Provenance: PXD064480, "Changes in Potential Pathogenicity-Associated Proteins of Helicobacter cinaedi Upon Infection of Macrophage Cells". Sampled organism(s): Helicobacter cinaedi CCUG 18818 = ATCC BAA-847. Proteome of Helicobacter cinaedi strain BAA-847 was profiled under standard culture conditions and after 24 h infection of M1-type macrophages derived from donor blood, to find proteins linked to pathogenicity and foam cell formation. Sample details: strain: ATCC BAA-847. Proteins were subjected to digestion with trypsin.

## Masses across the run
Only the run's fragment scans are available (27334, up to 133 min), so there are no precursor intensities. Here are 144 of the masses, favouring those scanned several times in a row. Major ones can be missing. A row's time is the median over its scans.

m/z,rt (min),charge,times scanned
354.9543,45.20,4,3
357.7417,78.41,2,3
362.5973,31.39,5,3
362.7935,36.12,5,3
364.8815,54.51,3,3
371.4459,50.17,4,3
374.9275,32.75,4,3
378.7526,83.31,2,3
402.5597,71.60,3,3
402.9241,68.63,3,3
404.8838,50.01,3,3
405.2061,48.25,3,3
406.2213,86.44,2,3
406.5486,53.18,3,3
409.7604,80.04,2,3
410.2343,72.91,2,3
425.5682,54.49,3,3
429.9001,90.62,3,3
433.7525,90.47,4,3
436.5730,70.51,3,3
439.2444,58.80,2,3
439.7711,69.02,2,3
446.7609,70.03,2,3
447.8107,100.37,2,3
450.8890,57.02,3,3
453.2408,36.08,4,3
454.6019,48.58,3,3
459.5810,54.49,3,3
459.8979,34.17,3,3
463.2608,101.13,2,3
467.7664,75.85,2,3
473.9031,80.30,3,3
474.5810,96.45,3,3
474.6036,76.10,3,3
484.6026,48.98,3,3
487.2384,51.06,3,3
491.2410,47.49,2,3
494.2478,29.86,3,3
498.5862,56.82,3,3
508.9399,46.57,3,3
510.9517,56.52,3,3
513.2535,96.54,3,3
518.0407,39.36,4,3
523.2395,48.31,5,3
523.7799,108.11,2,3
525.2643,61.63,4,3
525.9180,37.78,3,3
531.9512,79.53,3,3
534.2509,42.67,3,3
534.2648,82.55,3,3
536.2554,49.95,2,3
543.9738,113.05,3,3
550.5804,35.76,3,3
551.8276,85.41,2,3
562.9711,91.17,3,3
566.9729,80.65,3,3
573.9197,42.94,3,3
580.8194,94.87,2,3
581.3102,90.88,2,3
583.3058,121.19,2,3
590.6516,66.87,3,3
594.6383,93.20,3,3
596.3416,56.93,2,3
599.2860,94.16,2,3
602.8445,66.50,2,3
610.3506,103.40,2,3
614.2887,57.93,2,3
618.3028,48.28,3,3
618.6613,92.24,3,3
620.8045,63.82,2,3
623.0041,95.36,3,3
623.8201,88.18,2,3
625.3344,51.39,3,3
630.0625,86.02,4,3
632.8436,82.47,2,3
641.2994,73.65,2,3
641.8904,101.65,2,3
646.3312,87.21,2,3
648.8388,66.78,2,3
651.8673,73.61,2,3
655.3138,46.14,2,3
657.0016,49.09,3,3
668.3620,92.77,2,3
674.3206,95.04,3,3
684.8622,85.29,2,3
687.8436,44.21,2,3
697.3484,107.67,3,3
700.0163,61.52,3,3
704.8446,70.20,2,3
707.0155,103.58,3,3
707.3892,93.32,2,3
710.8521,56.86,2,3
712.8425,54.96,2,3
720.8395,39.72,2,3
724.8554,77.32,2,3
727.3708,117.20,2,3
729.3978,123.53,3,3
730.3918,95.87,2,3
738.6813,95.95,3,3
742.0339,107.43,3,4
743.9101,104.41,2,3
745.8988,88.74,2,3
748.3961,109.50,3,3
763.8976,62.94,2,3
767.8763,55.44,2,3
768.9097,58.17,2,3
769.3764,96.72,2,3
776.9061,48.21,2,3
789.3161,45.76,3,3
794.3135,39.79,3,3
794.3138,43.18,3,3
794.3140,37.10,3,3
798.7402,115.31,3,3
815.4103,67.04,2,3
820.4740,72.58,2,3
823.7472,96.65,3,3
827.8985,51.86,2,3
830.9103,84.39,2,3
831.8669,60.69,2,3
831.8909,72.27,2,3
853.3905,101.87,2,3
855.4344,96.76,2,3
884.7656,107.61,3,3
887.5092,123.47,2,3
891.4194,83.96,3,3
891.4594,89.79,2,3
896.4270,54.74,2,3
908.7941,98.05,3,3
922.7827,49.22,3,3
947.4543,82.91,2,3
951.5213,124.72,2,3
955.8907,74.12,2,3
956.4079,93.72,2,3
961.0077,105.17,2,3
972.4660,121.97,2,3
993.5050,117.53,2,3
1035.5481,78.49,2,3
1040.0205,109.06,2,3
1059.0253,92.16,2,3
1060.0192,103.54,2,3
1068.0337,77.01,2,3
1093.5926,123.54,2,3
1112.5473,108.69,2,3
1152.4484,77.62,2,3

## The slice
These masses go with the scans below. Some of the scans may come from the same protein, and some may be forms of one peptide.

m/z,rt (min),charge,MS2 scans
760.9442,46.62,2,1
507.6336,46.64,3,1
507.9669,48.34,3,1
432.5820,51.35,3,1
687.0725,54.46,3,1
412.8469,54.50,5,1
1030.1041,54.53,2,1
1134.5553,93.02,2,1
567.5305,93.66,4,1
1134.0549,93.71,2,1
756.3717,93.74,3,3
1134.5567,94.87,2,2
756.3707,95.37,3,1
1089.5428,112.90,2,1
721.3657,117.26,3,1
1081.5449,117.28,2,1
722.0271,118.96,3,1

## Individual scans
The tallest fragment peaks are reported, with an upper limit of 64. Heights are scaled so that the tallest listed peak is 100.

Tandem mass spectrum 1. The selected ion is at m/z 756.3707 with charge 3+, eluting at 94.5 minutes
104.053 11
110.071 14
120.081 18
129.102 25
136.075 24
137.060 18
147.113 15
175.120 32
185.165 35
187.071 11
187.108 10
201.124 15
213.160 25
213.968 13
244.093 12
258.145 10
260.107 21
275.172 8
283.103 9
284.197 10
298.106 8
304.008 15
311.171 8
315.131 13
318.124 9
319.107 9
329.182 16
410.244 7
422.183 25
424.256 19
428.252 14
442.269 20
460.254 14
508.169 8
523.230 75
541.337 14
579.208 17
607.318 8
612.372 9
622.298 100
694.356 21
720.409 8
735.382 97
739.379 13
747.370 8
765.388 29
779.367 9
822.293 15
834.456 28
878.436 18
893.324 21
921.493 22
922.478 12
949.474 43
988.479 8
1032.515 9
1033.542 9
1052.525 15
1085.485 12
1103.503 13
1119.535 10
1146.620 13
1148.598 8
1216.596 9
Rank 1: VIASAVAN(+0.98)GGYDAQDVIVTSC(+57.02)R
Match confidence: 0.90
Could also be: none
Assignments: y1 +R (175.120) | y3 +SC(+57.02) (422.183) | y4 +T (523.230) | y5 +V (622.298) | y6 +I (735.382) | y7 +V (834.456) | y8 +D (949.474) | b2 +VI (213.160) | b3 +A (284.197) | b5 +SA (442.269) | b6 +V (541.337) | b7 +A (612.372) | b12 (1119.535) | y2-17 (318.124) | b5-18 (424.256) | a2 (185.165) | int(AN(+0.98)) (187.071) | int(VT) (201.124) | int(QD) (244.093) | int(SAV) (258.145) | int(DAQ) (315.131) | int(ASAV) (329.182) | immonium Y (136.075)

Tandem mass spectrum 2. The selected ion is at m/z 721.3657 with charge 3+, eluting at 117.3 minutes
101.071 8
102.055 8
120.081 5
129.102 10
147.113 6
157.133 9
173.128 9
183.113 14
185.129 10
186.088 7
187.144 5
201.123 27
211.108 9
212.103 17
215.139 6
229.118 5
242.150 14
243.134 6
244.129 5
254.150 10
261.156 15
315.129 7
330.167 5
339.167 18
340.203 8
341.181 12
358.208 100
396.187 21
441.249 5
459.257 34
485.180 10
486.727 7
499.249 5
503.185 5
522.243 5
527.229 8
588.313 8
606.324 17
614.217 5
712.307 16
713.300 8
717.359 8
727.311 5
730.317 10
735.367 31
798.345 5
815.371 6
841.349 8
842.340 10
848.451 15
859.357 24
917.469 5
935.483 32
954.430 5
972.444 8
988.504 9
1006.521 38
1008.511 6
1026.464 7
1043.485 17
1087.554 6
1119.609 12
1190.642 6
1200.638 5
Rank 1: EVQGMNAELAIASLEFTPNK
Match confidence: 0.99
Could also be: none
Assignments: y1 +K (147.113) | y2 +N (261.156) | y3 +P (358.208) | y4 +T (459.257) | y5 +F (606.324) | y6 +E (735.367) | y7 +L (848.451) | y8 +S (935.483) | y9 +A (1006.521) | y10 +I (1119.609) | y11 +A (1190.642) | b2 +EV (229.118) | b7 (730.317) | b8 +E (859.357) | b9 +L (972.444) | b10 +A (1043.485) | y1-18 (129.102) | y2-17 (244.129) | y3-17 (341.181) | y4-18 (441.249) | y5-18 (588.313) | y6-18 (717.359) | y8-18 (917.469) | y9-18 (988.504) | y19-17^2+ (1008.511) | b2-18 (211.108) | b3-18 (339.167) | b4-18 (396.187) | b5-18 (527.229) | b7-18 (712.307) | b8-18 (841.349) | b8-17 (842.340) | b9-18 (954.430) | b10-17 (1026.464) | a1 (102.055) | a2 (201.123) | int(LA-28) (157.133) | int(LA) (185.129) | int(QG) (186.088) | int(PN) (212.103) | int(EL-28) (215.139) | int(EL) (243.134) | int(NAE) (315.129) | int(SLE) (330.167) | immonium Q (101.071) | immonium F (120.081)

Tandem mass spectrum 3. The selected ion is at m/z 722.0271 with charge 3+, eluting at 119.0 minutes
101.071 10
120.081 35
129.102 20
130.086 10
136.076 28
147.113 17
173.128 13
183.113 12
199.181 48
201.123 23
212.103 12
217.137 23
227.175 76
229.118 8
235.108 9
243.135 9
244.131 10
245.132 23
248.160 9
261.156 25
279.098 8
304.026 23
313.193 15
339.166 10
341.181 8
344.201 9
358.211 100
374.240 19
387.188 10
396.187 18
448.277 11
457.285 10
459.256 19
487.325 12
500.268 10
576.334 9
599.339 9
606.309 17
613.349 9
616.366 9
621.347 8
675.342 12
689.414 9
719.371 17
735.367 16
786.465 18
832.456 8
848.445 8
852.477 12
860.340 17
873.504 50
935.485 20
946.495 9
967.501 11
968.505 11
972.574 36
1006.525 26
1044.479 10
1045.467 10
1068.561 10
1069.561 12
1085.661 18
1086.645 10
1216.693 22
Rank 1: EVQGMN(+0.98)AELAIASLEFTPNK as its M+1 isotope
Match confidence: 0.90
Could also be: none
Assignments: y1 +K (147.113) | y2 +N (261.156) | y3 +P (358.211) | y4 +T (459.256) | y6 +EF (735.367) | y7 +L (848.445) | y8 +S (935.485) | y9 +A (1006.525) | b2 +EV (229.118) | b8 (860.340) | y1-18 (129.102) | y1-17 (130.086) | y2-17 (244.131) | y3-17 (341.181) | b3-18 (339.166) | b4-18 (396.187) | a2 (201.123) | immonium Q (101.071) | immonium F (120.081)

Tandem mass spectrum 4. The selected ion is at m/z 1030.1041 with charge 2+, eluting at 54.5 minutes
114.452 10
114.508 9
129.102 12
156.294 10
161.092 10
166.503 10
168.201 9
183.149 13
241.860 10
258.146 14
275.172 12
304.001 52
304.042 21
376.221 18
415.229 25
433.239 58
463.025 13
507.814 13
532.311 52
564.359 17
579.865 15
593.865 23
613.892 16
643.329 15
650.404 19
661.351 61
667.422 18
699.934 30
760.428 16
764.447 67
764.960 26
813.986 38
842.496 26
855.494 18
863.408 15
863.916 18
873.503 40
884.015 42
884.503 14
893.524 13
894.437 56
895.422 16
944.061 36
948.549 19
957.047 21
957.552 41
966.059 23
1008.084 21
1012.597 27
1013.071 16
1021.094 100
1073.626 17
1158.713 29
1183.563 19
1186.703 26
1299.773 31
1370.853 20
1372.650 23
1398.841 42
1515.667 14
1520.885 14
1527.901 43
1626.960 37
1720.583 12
Rank 1: ATPIRKPTAHILVEVGTQK
Match confidence: 0.99
Could also be: none
Assignments: y2 +QK (275.172) | y3 +T (376.221) | y4 +G (433.239) | y5 +V (532.311) | y6 +E (661.351) | y7 +V (760.428) | y8 +L (873.503) | y14 (1520.885) | y17^2+ +PIR (944.061) | b6 (667.422) | b10 (1073.626) | b11 +I (1186.703) | b11^2+ (593.865) | b12 +L (1299.773) | b12^2+ (650.404) | b13 +V (1398.841) | b13^2+ (699.934) | b14 +E (1527.901) | b14^2+ (764.447) | b15 +V (1626.960) | b15^2+ (813.986) | b16^2+ +G (842.496) | b18^2+ +TQ (957.047) | y1-18 (129.102) | y2-17 (258.146) | y4-18 (415.229) | y6-18 (643.329) | y8-18 (855.494) | b17-18^2+ (884.015) | b17-17^2+ (884.503) | b18-17^2+ (948.549) | a11 (1158.713) | a13 (1370.853) | precursor-18^2+ (1021.094) | b18^2+ isotope (957.552)

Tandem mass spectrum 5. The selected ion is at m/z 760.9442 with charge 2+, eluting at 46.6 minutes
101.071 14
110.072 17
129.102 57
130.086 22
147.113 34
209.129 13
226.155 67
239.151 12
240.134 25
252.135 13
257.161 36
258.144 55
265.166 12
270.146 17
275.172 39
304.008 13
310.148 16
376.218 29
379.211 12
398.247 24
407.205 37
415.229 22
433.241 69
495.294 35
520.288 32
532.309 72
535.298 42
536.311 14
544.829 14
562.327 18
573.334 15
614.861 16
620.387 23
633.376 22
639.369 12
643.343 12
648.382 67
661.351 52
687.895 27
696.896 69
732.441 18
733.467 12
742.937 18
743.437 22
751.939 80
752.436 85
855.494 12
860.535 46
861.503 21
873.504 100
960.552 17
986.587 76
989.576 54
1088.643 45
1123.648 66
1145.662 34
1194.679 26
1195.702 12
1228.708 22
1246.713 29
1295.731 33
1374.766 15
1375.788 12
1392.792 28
Relative to scan 4, the neutral mass is about 538.32 Da lighter. Recurring here: that scan's y2, y3, y4, y5, y6 and y8. Shifted by that mass, divided by the ion's charge: scan 4's b10 to 535.298 (b5 here), b11 to 648.382 (b6 here), b13 to 860.535 (b8 here), b14 to 989.576 (b9 here), b14^2+ to 495.294 (b9^2+ here).
Rank 1: KPTAHILVEVGTQK
Match confidence: 0.99
Could also be: none
Assignments: y1 +K (147.113) | y2 +Q (275.172) | y3 +T (376.218) | y4 +G (433.241) | y5 +V (532.309) | y6 +E (661.351) | y8 +LV (873.504) | y9 +I (986.587) | y10 +H (1123.648) | y10^2+ (562.327) | y11 +A (1194.679) | y12 +T (1295.731) | y13 +P (1392.792) | y13^2+ (696.896) | b2 +KP (226.155) | b5 +TAH (535.298) | b6 +I (648.382) | b8 +LV (860.535) | b9 +E (989.576) | b9^2+ (495.294) | b10 +V (1088.643) | b10^2+ (544.829) | b11 +G (1145.662) | b11^2+ (573.334) | b12 +T (1246.713) | b13 +Q (1374.766) | b13^2+ (687.895) | y1-18 (129.102) | y1-17 (130.086) | y2-18 (257.161) | y2-17 (258.144) | y4-18 (415.229) | y6-18 (643.343) | y8-18 (855.494) | y12-18^2+ (639.369) | b2-17 (209.129) | b10-17^2+ (536.311) | b12-18 (1228.708) | b12-18^2+ (614.861) | a6 (620.387) | precursor-18^2+ (751.939) | precursor-17^2+ (752.436) | int(PTA-18) (252.135) | int(PTA) (270.146) | int(TAH) (310.148) | int(PTAH) (407.205) | int(PTAHI) (520.288) | int(PTAHIL) (633.376) | immonium Q (101.071) | immonium H (110.072)

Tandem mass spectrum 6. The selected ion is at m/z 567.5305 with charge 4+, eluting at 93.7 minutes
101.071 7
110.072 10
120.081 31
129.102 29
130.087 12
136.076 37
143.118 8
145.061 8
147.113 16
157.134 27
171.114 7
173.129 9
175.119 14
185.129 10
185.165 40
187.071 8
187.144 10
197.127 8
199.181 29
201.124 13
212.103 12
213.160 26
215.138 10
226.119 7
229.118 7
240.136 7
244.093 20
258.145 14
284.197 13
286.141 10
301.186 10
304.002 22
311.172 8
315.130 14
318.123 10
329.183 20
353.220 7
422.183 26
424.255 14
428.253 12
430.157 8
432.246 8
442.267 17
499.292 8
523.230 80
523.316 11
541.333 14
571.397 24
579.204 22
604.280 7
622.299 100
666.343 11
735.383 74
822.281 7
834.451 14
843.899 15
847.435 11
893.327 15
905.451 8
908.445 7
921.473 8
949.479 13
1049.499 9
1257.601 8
The same neutral mass as scan 1, at another charge. Recurring here: scan 1's b6, y1, y3, y4, y5, y6, y7 and y8.
Rank 1: VIASAVAN(+0.98)GGYDAQDVIVTSC(+57.02)R
Match confidence: 0.85
Could also be: none
Assignments: y1 +R (175.119) | y3 +SC(+57.02) (422.183) | y4 +T (523.230) | y5 +V (622.299) | y6 +I (735.383) | y7 +V (834.451) | y8 +D (949.479) | b2 +VI (213.160) | b3 +A (284.197) | b5 +SA (442.267) | b6 +V (541.333) | y2-17 (318.123) | b4-18 (353.220) | b5-18 (424.255) | a2 (185.165) | int(AV-28) (143.118) | int(IA-28) (157.134) | int(AV) (171.114) | int(VT-28) (173.129) | int(IA) (185.129) | int(AN(+0.98)) (187.071) | int(VT) (201.124) | int(SAV-18) (240.136) | int(QD) (244.093) | int(SAV) (258.145) | int(VAN(+0.98)) (286.141) | int(DAQ) (315.130) | int(ASAV) (329.183) | int(DAQD) (430.157) | immonium Q (101.071) | immonium Y (136.076)

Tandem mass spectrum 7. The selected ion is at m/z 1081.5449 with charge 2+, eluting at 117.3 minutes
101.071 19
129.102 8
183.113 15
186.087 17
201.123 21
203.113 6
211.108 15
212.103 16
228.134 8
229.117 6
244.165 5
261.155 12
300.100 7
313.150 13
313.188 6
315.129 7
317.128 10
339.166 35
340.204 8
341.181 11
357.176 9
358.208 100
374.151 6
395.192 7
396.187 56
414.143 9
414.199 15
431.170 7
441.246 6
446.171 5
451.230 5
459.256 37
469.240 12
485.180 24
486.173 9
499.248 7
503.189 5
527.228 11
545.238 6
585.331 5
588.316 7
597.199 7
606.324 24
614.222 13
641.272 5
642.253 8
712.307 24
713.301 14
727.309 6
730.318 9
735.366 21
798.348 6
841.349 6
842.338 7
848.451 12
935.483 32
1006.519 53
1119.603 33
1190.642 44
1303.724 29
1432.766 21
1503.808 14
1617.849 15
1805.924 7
Same neutral mass as scan 2, in a different charge state and at about the same time. The peaks in common include that scan's y4, y5, y6, y7, y8, y9, y10 and y11.
Rank 1: EVQGMNAELAIASLEFTPNK
Match confidence: 0.99
Could also be: none
Assignments: y2 +NK (261.155) | y3 +P (358.208) | y4 +T (459.256) | y5 +F (606.324) | y6 +E (735.366) | y7 +L (848.451) | y8 +S (935.483) | y9 +A (1006.519) | y10 +I (1119.603) | y11 +A (1190.642) | y12 +L (1303.724) | y13 +E (1432.766) | y14 +A (1503.808) | y15 +N (1617.849) | y17 +GM (1805.924) | b2 +EV (229.117) | b3 +Q (357.176) | b4 +G (414.199) | b5 +M (545.238) | b7 +NA (730.318) | y1-18 (129.102) | y3-17 (341.181) | y4-18 (441.246) | y5-18 (588.316) | b2-18 (211.108) | b3-18 (339.166) | b4-18 (396.187) | b5-18 (527.228) | b6-18 (641.272) | b6-17 (642.253) | b7-18 (712.307) | b8-18 (841.349) | b8-17 (842.338) | a2 (201.123) | int(QG) (186.087) | int(PN) (212.103) | int(VQ) (228.134) | int(TPN) (313.150) | int(NAE) (315.129) | int(QGM) (317.128) | int(GMNA) (374.151) | int(QGMN) (431.170) | int(MNAE) (446.171) | immonium Q (101.071)

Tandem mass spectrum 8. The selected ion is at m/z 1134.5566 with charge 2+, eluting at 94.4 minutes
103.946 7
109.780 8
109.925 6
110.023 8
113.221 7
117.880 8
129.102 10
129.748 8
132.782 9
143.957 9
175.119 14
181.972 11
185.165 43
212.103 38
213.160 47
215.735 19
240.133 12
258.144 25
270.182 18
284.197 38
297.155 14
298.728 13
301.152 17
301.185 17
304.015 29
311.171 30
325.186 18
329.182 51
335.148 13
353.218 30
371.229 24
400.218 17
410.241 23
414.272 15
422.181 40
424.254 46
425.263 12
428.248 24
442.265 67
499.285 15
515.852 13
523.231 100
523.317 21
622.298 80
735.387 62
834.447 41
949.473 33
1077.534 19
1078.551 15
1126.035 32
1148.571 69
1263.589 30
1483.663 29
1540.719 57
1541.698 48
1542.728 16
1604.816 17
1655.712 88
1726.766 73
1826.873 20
Rank 1: VIASAVAN(+0.98)GGYDAQDVIVTSC(+57.02)R as its M+1 isotope
Match confidence: 0.90
Could also be: none
Assignments: y1 +R (175.119) | y2 +C(+57.02) (335.148) | y3 +S (422.181) | y4 +T (523.231) | y5 +V (622.298) | y6 +I (735.387) | y7 +V (834.447) | y8 +D (949.473) | y9 +Q (1077.534) | y10 +A (1148.571) | y11 +D (1263.589) | y14 +GGY (1540.719) | y15 +N(+0.98) (1655.712) | y16 +A (1726.766) | b2 +VI (213.160) | b3 +A (284.197) | b4 +S (371.229) | b5 +A (442.265) | b4-18 (353.218) | b5-18 (424.254) | b6-18 (523.317) | a2 (185.165) | a5 (414.272) | int(SAV-18) (240.133) | int(SAV) (258.144) | int(ASAV) (329.182)

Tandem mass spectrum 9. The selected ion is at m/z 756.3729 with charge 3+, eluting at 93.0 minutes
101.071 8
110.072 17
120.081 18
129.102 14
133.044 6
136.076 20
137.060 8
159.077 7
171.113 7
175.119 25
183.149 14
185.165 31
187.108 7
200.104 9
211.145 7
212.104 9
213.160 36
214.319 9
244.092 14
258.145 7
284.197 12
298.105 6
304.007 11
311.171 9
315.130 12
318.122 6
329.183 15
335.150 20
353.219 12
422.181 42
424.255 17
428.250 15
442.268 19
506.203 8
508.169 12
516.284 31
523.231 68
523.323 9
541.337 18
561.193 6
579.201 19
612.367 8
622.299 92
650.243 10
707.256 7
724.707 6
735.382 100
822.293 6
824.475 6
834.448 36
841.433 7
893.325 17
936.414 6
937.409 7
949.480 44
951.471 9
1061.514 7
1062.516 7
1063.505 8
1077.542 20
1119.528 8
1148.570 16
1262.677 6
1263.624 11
The same neutral mass as scan 6, in a different charge state. Shared peaks include that scan's b6, y1, y3, y4, y5, y6, y7 and y8.
Rank 1: VIASAVAN(+0.98)GGYDAQDVIVTSC(+57.02)R
Match confidence: 0.90
Could also be: none
Assignments: y1 +R (175.119) | y2 +C(+57.02) (335.150) | y3 +S (422.181) | y4 +T (523.231) | y5 +V (622.299) | y6 +I (735.382) | y7 +V (834.448) | y8 +D (949.480) | y9 +Q (1077.542) | y10 +A (1148.570) | y11 +D (1263.624) | b2 +VI (213.160) | b3 +A (284.197) | b5 +SA (442.268) | b6 +V (541.337) | b7 +A (612.367) | b10 +N(+0.98)GG (841.433) | b12 +YD (1119.528) | y2-17 (318.122) | y4-17 (506.203) | b4-18 (353.219) | b5-18 (424.255) | b6-18 (523.323) | a2 (185.165) | int(AS) (159.077) | int(AV) (171.113) | int(AQ) (200.104) | int(QD) (244.092) | int(SAV) (258.145) | int(DAQ) (315.130) | int(ASAV) (329.183) | immonium Q (101.071) | immonium C(cam) (133.044) | immonium Y (136.076)

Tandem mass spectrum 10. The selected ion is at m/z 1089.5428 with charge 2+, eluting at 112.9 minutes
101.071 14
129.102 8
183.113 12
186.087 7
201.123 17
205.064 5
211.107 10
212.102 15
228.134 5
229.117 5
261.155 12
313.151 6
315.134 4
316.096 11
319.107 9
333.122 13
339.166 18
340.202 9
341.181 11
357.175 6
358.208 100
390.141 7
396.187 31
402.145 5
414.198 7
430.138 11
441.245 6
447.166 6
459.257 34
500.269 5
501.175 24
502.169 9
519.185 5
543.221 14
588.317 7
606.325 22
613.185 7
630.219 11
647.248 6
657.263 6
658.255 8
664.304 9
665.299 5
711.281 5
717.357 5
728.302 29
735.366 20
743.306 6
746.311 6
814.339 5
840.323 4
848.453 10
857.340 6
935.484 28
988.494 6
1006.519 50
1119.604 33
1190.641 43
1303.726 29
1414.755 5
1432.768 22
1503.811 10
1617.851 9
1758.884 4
Relative to scan 2, the neutral mass is about 16.00 Da heavier. Shared peaks include that scan's y4, y5, y6, y7, y8, y9, y10 and y11. Moved by the same mass: scan 2's b7 to 746.311.
Rank 1: EVQGM(+15.99)NAELAIASLEFTPNK
Match confidence: 0.99
Could also be: none
Assignments: y2 +NK (261.155) | y3 +P (358.208) | y4 +T (459.257) | y5 +F (606.325) | y6 +E (735.366) | y7 +L (848.453) | y8 +S (935.484) | y9 +A (1006.519) | y10 +I (1119.604) | y11 +A (1190.641) | y12 +L (1303.726) | y13 +E (1432.768) | y14 +A (1503.811) | y15 +N (1617.851) | b2 +EV (229.117) | b3 +Q (357.175) | b4 +G (414.198) | b7 +M(+15.99)NA (746.311) | y1-18 (129.102) | y3-17 (341.181) | y4-18 (441.245) | y5-18 (588.317) | y6-18 (717.357) | y13-18 (1414.755) | b2-18 (211.107) | b3-18 (339.166) | b4-18 (396.187) | b5-18 (543.221) | b6-18 (657.263) | b6-17 (658.255) | b7-18 (728.302) | b8-18 (857.340) | a2 (201.123) | int(QG) (186.087) | int(GM(+15.99)) (205.064) | int(PN) (212.102) | int(VQ) (228.134) | int(TPN) (313.151) | int(GM(+15.99)N) (319.107) | int(QGM(+15.99)) (333.122) | int(GM(+15.99)NA) (390.141) | int(QGM(+15.99)N) (447.166) | immonium Q (101.071)

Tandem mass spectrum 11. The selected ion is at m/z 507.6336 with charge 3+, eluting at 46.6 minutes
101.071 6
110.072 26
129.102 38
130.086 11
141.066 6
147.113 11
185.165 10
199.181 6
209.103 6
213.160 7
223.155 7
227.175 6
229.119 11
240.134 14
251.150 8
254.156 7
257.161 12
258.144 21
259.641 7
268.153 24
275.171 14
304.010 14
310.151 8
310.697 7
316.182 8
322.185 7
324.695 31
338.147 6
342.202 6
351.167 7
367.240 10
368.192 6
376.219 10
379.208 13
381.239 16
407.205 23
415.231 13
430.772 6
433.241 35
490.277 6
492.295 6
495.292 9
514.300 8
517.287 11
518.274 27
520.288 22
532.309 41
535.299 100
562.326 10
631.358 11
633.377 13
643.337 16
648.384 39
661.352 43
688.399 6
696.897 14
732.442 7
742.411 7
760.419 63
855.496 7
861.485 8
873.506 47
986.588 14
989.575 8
The same neutral mass as scan 5, at another charge and at about the same time. Recurring here: that scan's y3, y4, y5, y6, y8, y9, y10^2+ and y13^2+.
Rank 1: KPTAHILVEVGTQK
Match confidence: 0.99
Could also be: none
Assignments: y1 +K (147.113) | y2 +Q (275.171) | y3 +T (376.219) | y4 +G (433.241) | y5 +V (532.309) | y6 +E (661.352) | y7 +V (760.419) | y8 +L (873.506) | y9 +I (986.588) | y10^2+ +H (562.326) | y13^2+ +PTA (696.897) | b5 (535.299) | b5^2+ (268.153) | b6 +I (648.384) | b6^2+ (324.695) | b7^2+ +L (381.239) | b8^2+ +V (430.772) | b9 +E (989.575) | b9^2+ (495.292) | y1-18 (129.102) | y1-17 (130.086) | y2-18 (257.161) | y2-17 (258.144) | y4-18 (415.231) | y5-18 (514.300) | y6-18 (643.337) | y7-18 (742.411) | y8-18 (855.496) | b5-18 (517.287) | b5-17 (518.274) | b5-17^2+ (259.641) | b6-17 (631.358) | b6-17^2+ (316.182) | int(LV-28) (185.165) | int(IL-28) (199.181) | int(AH) (209.103) | int(LV) (213.160) | int(HI-28) (223.155) | int(IL) (227.175) | int(VE) (229.119) | int(HI) (251.150) | int(TAH) (310.151) | int(AHI) (322.185) | int(LVE) (342.202) | int(PTAH) (407.205) | int(PTAHI) (520.288) | int(PTAHIL) (633.377) | immonium Q (101.071) | immonium H (110.072)

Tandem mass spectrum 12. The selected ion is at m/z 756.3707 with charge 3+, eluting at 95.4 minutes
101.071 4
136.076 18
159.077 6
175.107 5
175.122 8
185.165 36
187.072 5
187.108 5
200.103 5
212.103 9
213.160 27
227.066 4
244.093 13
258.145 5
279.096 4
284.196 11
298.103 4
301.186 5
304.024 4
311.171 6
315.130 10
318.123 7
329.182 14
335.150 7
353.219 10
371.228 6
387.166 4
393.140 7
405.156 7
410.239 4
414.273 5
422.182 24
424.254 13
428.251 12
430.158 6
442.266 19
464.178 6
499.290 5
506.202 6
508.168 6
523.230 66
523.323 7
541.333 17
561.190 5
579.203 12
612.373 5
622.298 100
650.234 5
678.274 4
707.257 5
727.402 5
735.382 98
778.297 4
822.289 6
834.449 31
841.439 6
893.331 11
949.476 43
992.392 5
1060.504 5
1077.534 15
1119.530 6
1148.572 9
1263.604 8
The same precursor as scan 1. Shared peaks include that scan's b7, b12, y3, y4, y5, y6, y7 and y8.
Rank 1: VIASAVAN(+0.98)GGYDAQDVIVTSC(+57.02)R
Match confidence: 0.98
Could also be: none
Assignments: y2 +C(+57.02)R (335.150) | y3 +S (422.182) | y4 +T (523.230) | y5 +V (622.298) | y6 +I (735.382) | y7 +V (834.449) | y8 +D (949.476) | y9 +Q (1077.534) | y10 +A (1148.572) | y11 +D (1263.604) | b2 +VI (213.160) | b3 +A (284.196) | b4 +S (371.228) | b5 +A (442.266) | b6 +V (541.333) | b7 +A (612.373) | b8 +N(+0.98) (727.402) | b10 +GG (841.439) | b12 +YD (1119.530) | y2-17 (318.123) | y3-17 (405.156) | y4-17 (506.202) | y9-17 (1060.504) | b4-18 (353.219) | b5-18 (424.254) | b6-18 (523.323) | a2 (185.165) | a5 (414.273) | int(AS) (159.077) | int(AN(+0.98)) (187.072) | int(AQ) (200.103) | int(QD) (244.093) | int(SAV) (258.145) | int(YD) (279.096) | int(DAQ) (315.130) | int(ASAV) (329.182) | int(N(+0.98)GGY) (393.140) | int(DAQD) (430.158) | immonium Q (101.071) | immonium Y (136.076)

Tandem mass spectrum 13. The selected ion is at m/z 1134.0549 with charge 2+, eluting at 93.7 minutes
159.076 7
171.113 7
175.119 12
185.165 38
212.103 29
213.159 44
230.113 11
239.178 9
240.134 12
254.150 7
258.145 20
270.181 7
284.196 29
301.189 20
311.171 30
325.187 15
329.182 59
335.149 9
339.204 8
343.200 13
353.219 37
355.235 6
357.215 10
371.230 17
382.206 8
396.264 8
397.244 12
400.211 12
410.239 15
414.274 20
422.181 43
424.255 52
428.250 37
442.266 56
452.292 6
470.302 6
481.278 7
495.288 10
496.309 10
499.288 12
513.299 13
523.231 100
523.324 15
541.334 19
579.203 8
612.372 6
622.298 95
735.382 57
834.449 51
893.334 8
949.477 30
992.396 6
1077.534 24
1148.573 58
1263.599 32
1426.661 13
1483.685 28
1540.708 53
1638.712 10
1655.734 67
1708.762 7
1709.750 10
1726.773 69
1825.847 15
The same neutral mass as scan 9, at another charge. Recurring here: scan 9's y4, y5, y6, y7, y8, y9, y10 and y11.
Rank 1: VIASAVAN(+0.98)GGYDAQDVIVTSC(+57.02)R
Match confidence: 0.99
Could also be: none
Assignments: y1 +R (175.119) | y2 +C(+57.02) (335.149) | y3 +S (422.181) | y4 +T (523.231) | y5 +V (622.298) | y6 +I (735.382) | y7 +V (834.449) | y8 +D (949.477) | y9 +Q (1077.534) | y10 +A (1148.573) | y11 +D (1263.599) | y12 +Y (1426.661) | y13 +G (1483.685) | y14 +G (1540.708) | y15 +N(+0.98) (1655.734) | y16 +A (1726.773) | y17 +V (1825.847) | b2 +VI (213.159) | b3 +A (284.196) | b4 +S (371.230) | b5 +A (442.266) | b6 +V (541.334) | b7 +A (612.372) | y15-17 (1638.712) | y16-18 (1708.762) | y16-17 (1709.750) | b4-18 (353.219) | b5-18 (424.255) | b6-18 (523.324) | a2 (185.165) | a5 (414.274) | int(AS) (159.076) | int(AV) (171.113) | int(ASA-18) (212.103) | int(ASA) (230.113) | int(SAV-18) (240.134) | int(SAV) (258.145) | int(ASAV) (329.182) | int(IASA) (343.200)

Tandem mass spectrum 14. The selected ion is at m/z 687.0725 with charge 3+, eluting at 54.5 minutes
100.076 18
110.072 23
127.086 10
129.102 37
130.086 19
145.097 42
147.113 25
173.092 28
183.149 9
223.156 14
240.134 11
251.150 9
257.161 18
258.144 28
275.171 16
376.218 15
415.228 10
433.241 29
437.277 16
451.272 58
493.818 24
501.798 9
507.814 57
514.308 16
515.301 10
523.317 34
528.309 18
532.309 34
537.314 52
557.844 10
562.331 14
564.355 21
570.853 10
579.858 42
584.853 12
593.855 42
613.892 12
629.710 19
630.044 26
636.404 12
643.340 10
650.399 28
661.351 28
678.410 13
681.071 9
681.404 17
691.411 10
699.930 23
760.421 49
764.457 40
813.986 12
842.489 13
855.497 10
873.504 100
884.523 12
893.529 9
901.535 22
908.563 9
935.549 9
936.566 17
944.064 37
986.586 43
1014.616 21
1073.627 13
The same neutral mass as scan 4, at another charge and at about the same time. The peaks in common include scan 4's y2, y3, y4, y5, y6, y7, y8 and y17^2+.
Rank 1: ATPIRKPTAHILVEVGTQK
Match confidence: 0.99
Could also be: none
Assignments: y1 +K (147.113) | y2 +Q (275.171) | y3 +T (376.218) | y4 +G (433.241) | y5 +V (532.309) | y6 +E (661.351) | y7 +V (760.421) | y8 +L (873.504) | y9 +I (986.586) | y10^2+ +H (562.331) | y17^2+ (944.064) | y17^3+ (629.710) | b2 +AT (173.092) | b9 (936.566) | b10 +H (1073.627) | b10^2+ (537.314) | b11^2+ +I (593.855) | b12^2+ +L (650.399) | b13^2+ +V (699.930) | b14^2+ +E (764.457) | b15^2+ +V (813.986) | y1-18 (129.102) | y1-17 (130.086) | y2-18 (257.161) | y2-17 (258.144) | y4-18 (415.228) | y6-18 (643.340) | y8-18 (855.497) | y17-17^2+ (935.549) | b10-18^2+ (528.309) | b11-18^2+ (584.853) | a2 (145.097) | a9 (908.563) | precursor-18^3+ (681.071) | int(HI-28) (223.156) | int(HI) (251.150) | immonium H (110.072) | y17^3+ isotope (630.044) | precursor-18^3+ isotope (681.404)

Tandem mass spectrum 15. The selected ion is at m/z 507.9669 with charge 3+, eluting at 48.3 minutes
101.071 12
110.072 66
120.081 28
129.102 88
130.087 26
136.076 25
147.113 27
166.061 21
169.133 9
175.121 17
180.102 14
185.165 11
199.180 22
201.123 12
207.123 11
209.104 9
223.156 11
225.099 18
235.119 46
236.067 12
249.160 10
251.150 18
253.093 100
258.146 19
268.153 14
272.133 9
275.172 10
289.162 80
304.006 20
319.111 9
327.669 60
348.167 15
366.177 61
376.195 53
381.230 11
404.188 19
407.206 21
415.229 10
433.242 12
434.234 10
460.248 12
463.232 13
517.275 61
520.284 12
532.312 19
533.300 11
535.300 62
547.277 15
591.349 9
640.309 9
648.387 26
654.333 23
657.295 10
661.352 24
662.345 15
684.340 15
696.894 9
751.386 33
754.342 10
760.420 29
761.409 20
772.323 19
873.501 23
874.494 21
Rank 1: KPTAHILVEVGTQK as its M+1 isotope
Match confidence: 0.99
Could also be: none
Assignments: y1 +K (147.113) | y2 +Q (275.172) | y4 +GT (433.242) | y5 +V (532.312) | y6 +E (661.352) | y7 +V (760.420) | y8 +L (873.501) | y13^2+ (696.894) | b5 (535.300) | b5^2+ (268.153) | b6 +I (648.387) | y1-18 (129.102) | y1-17 (130.087) | y2-17 (258.146) | y3-17^2+ (180.102) | y4-18 (415.229) | int(PTAH) (407.206) | immonium Q (101.071) | immonium H (110.072)

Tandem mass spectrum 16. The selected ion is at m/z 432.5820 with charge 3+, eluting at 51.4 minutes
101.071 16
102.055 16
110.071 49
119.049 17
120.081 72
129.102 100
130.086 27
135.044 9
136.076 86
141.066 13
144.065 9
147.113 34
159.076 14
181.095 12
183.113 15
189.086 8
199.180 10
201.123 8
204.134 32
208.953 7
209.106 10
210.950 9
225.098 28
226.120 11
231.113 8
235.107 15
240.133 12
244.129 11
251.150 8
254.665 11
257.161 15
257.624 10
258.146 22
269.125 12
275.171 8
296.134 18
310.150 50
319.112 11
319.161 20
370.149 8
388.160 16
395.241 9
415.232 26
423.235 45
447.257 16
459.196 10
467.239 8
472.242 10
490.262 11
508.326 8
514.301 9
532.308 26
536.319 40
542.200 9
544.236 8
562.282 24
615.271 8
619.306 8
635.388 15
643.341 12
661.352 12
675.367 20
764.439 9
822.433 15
Compared with scan 5, this peptide measures about 225.15 Da lighter. Shared peaks include that scan's y1, y2, y5 and y6. Shifted by that mass: that scan's b5 to 310.150 (b3 here), b6 to 423.235 (b4 here), b8 to 635.388 (b6 here), b9 to 764.439 (b7 here).
Rank 1: TAHILVEVGTQK
Match confidence: 0.99
Could also be: none
Assignments: y1 +K (147.113) | y2 +Q (275.171) | y5 +VGT (532.308) | y6 +E (661.352) | b3 +TAH (310.150) | b4 +I (423.235) | b5 +L (536.319) | b6 +V (635.388) | b7 +E (764.439) | y1-18 (129.102) | y1-17 (130.086) | y2-18 (257.161) | y2-17 (258.146) | y4-18 (415.232) | y5-18 (514.301) | y6-18 (643.341) | a4 (395.241) | a5 (508.326) | immonium Q (101.071) | immonium E (102.055) | immonium H (110.071)

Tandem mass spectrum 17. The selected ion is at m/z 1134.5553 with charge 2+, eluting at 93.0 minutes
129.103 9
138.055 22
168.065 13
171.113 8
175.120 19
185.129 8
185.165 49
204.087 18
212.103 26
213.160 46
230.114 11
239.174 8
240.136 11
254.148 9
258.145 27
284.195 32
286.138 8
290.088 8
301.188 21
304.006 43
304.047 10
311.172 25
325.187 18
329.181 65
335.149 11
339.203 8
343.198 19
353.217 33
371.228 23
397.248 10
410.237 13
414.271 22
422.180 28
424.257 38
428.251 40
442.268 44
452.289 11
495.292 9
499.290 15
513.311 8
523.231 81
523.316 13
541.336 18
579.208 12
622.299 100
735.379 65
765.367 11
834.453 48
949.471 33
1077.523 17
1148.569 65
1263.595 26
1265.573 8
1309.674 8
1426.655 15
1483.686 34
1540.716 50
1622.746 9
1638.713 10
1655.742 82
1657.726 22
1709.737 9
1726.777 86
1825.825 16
Rank 1: VIASAVAN(+0.98)GGYDAQDVIVTSC(+57.02)R as its M+1 isotope
Match confidence: 0.90
Could also be: none
Assignments: y1 +R (175.120) | y2 +C(+57.02) (335.149) | y3 +S (422.180) | y4 +T (523.231) | y5 +V (622.299) | y6 +I (735.379) | y7 +V (834.453) | y8 +D (949.471) | y9 +Q (1077.523) | y10 +A (1148.569) | y11 +D (1263.595) | y12 +Y (1426.655) | y13 +G (1483.686) | y14 +G (1540.716) | y15 +N(+0.98) (1655.742) | y16 +A (1726.777) | y17 +V (1825.825) | b2 +VI (213.160) | b3 +A (284.195) | b4 +S (371.228) | b5 +A (442.268) | b6 +V (541.336) | y15-17 (1638.713) | y16-17 (1709.737) | b4-18 (353.217) | b5-18 (424.257) | b6-18 (523.316) | a2 (185.165) | a5 (414.271) | int(AV) (171.113) | int(IA) (185.129) | int(ASA-18) (212.103) | int(ASA) (230.114) | int(SAV-18) (240.136) | int(SAV) (258.145) | int(VAN(+0.98)) (286.138) | int(ASAV) (329.181) | int(IASA) (343.198)

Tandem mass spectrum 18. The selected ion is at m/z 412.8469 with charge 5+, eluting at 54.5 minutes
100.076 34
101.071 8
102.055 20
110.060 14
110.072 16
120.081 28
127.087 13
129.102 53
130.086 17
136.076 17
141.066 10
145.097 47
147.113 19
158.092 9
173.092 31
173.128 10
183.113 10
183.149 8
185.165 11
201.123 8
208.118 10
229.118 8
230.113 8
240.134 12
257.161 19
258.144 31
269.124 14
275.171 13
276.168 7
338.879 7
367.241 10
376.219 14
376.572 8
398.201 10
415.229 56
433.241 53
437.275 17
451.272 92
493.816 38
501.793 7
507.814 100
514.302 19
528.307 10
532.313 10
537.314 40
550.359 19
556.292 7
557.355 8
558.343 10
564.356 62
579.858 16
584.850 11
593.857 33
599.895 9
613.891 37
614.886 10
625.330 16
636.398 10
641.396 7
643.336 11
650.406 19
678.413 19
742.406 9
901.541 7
Rank 1: ATPIRKPTAHILVEVGTQK as its M+1 isotope
Match confidence: 0.99
Could also be: none
Assignments: y1 +K (147.113) | y2 +Q (275.171) | y3 +T (376.219) | y4 +G (433.241) | y5 +V (532.313) | b2 +AT (173.092) | b10^2+ (537.314) | b11^2+ +I (593.857) | y1-18 (129.102) | y1-17 (130.086) | y2-18 (257.161) | y2-17 (258.144) | y4-18 (415.229) | y4-18^2+ (208.118) | y5-18 (514.302) | y6-18 (643.336) | y7-18 (742.406) | b10-18^2+ (528.307) | b11-18^2+ (584.850) | b12-18^2+ (641.396) | a2 (145.097) | immonium Q (101.071) | immonium E (102.055) | immonium H (110.072)

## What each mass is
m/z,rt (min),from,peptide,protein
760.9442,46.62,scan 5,KPTAHILVEVGTQK,rplV
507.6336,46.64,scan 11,KPTAHILVEVGTQK,rplV
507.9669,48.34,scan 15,KPTAHILVEVGTQK as its M+1 isotope,rplV
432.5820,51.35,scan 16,TAHILVEVGTQK,rplV
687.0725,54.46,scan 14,ATPIRKPTAHILVEVGTQK,rplV
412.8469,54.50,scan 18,ATPIRKPTAHILVEVGTQK as its M+1 isotope,rplV
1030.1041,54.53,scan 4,ATPIRKPTAHILVEVGTQK,rplV
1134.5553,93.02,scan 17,VIASAVAN(+0.98)GGYDAQDVIVTSC(+57.02)R as its M+1 isotope,rplV
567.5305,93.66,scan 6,VIASAVAN(+0.98)GGYDAQDVIVTSC(+57.02)R,rplV
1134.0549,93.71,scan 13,VIASAVAN(+0.98)GGYDAQDVIVTSC(+57.02)R,rplV
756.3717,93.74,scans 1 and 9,VIASAVAN(+0.98)GGYDAQDVIVTSC(+57.02)R,rplV
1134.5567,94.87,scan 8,VIASAVAN(+0.98)GGYDAQDVIVTSC(+57.02)R as its M+1 isotope,rplV
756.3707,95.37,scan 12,VIASAVAN(+0.98)GGYDAQDVIVTSC(+57.02)R,rplV
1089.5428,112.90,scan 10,EVQGM(+15.99)NAELAIASLEFTPNK,rplV
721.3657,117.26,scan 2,EVQGMNAELAIASLEFTPNK,rplV
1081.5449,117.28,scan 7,EVQGMNAELAIASLEFTPNK,rplV
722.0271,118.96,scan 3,EVQGMN(+0.98)AELAIASLEFTPNK as its M+1 isotope,rplV

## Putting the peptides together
- Scans 1, 2, 3, 4, 5, 6, 7, 8, 9, 10, 11, 12, 13, 14, 15, 16, 17 and 18: 5 peptides of Large ribosomal subunit protein uL22 (rplV, A0AAI8MLL1). These scans cover residues 22-41, 49-70 and 88-106 of its 184 residues.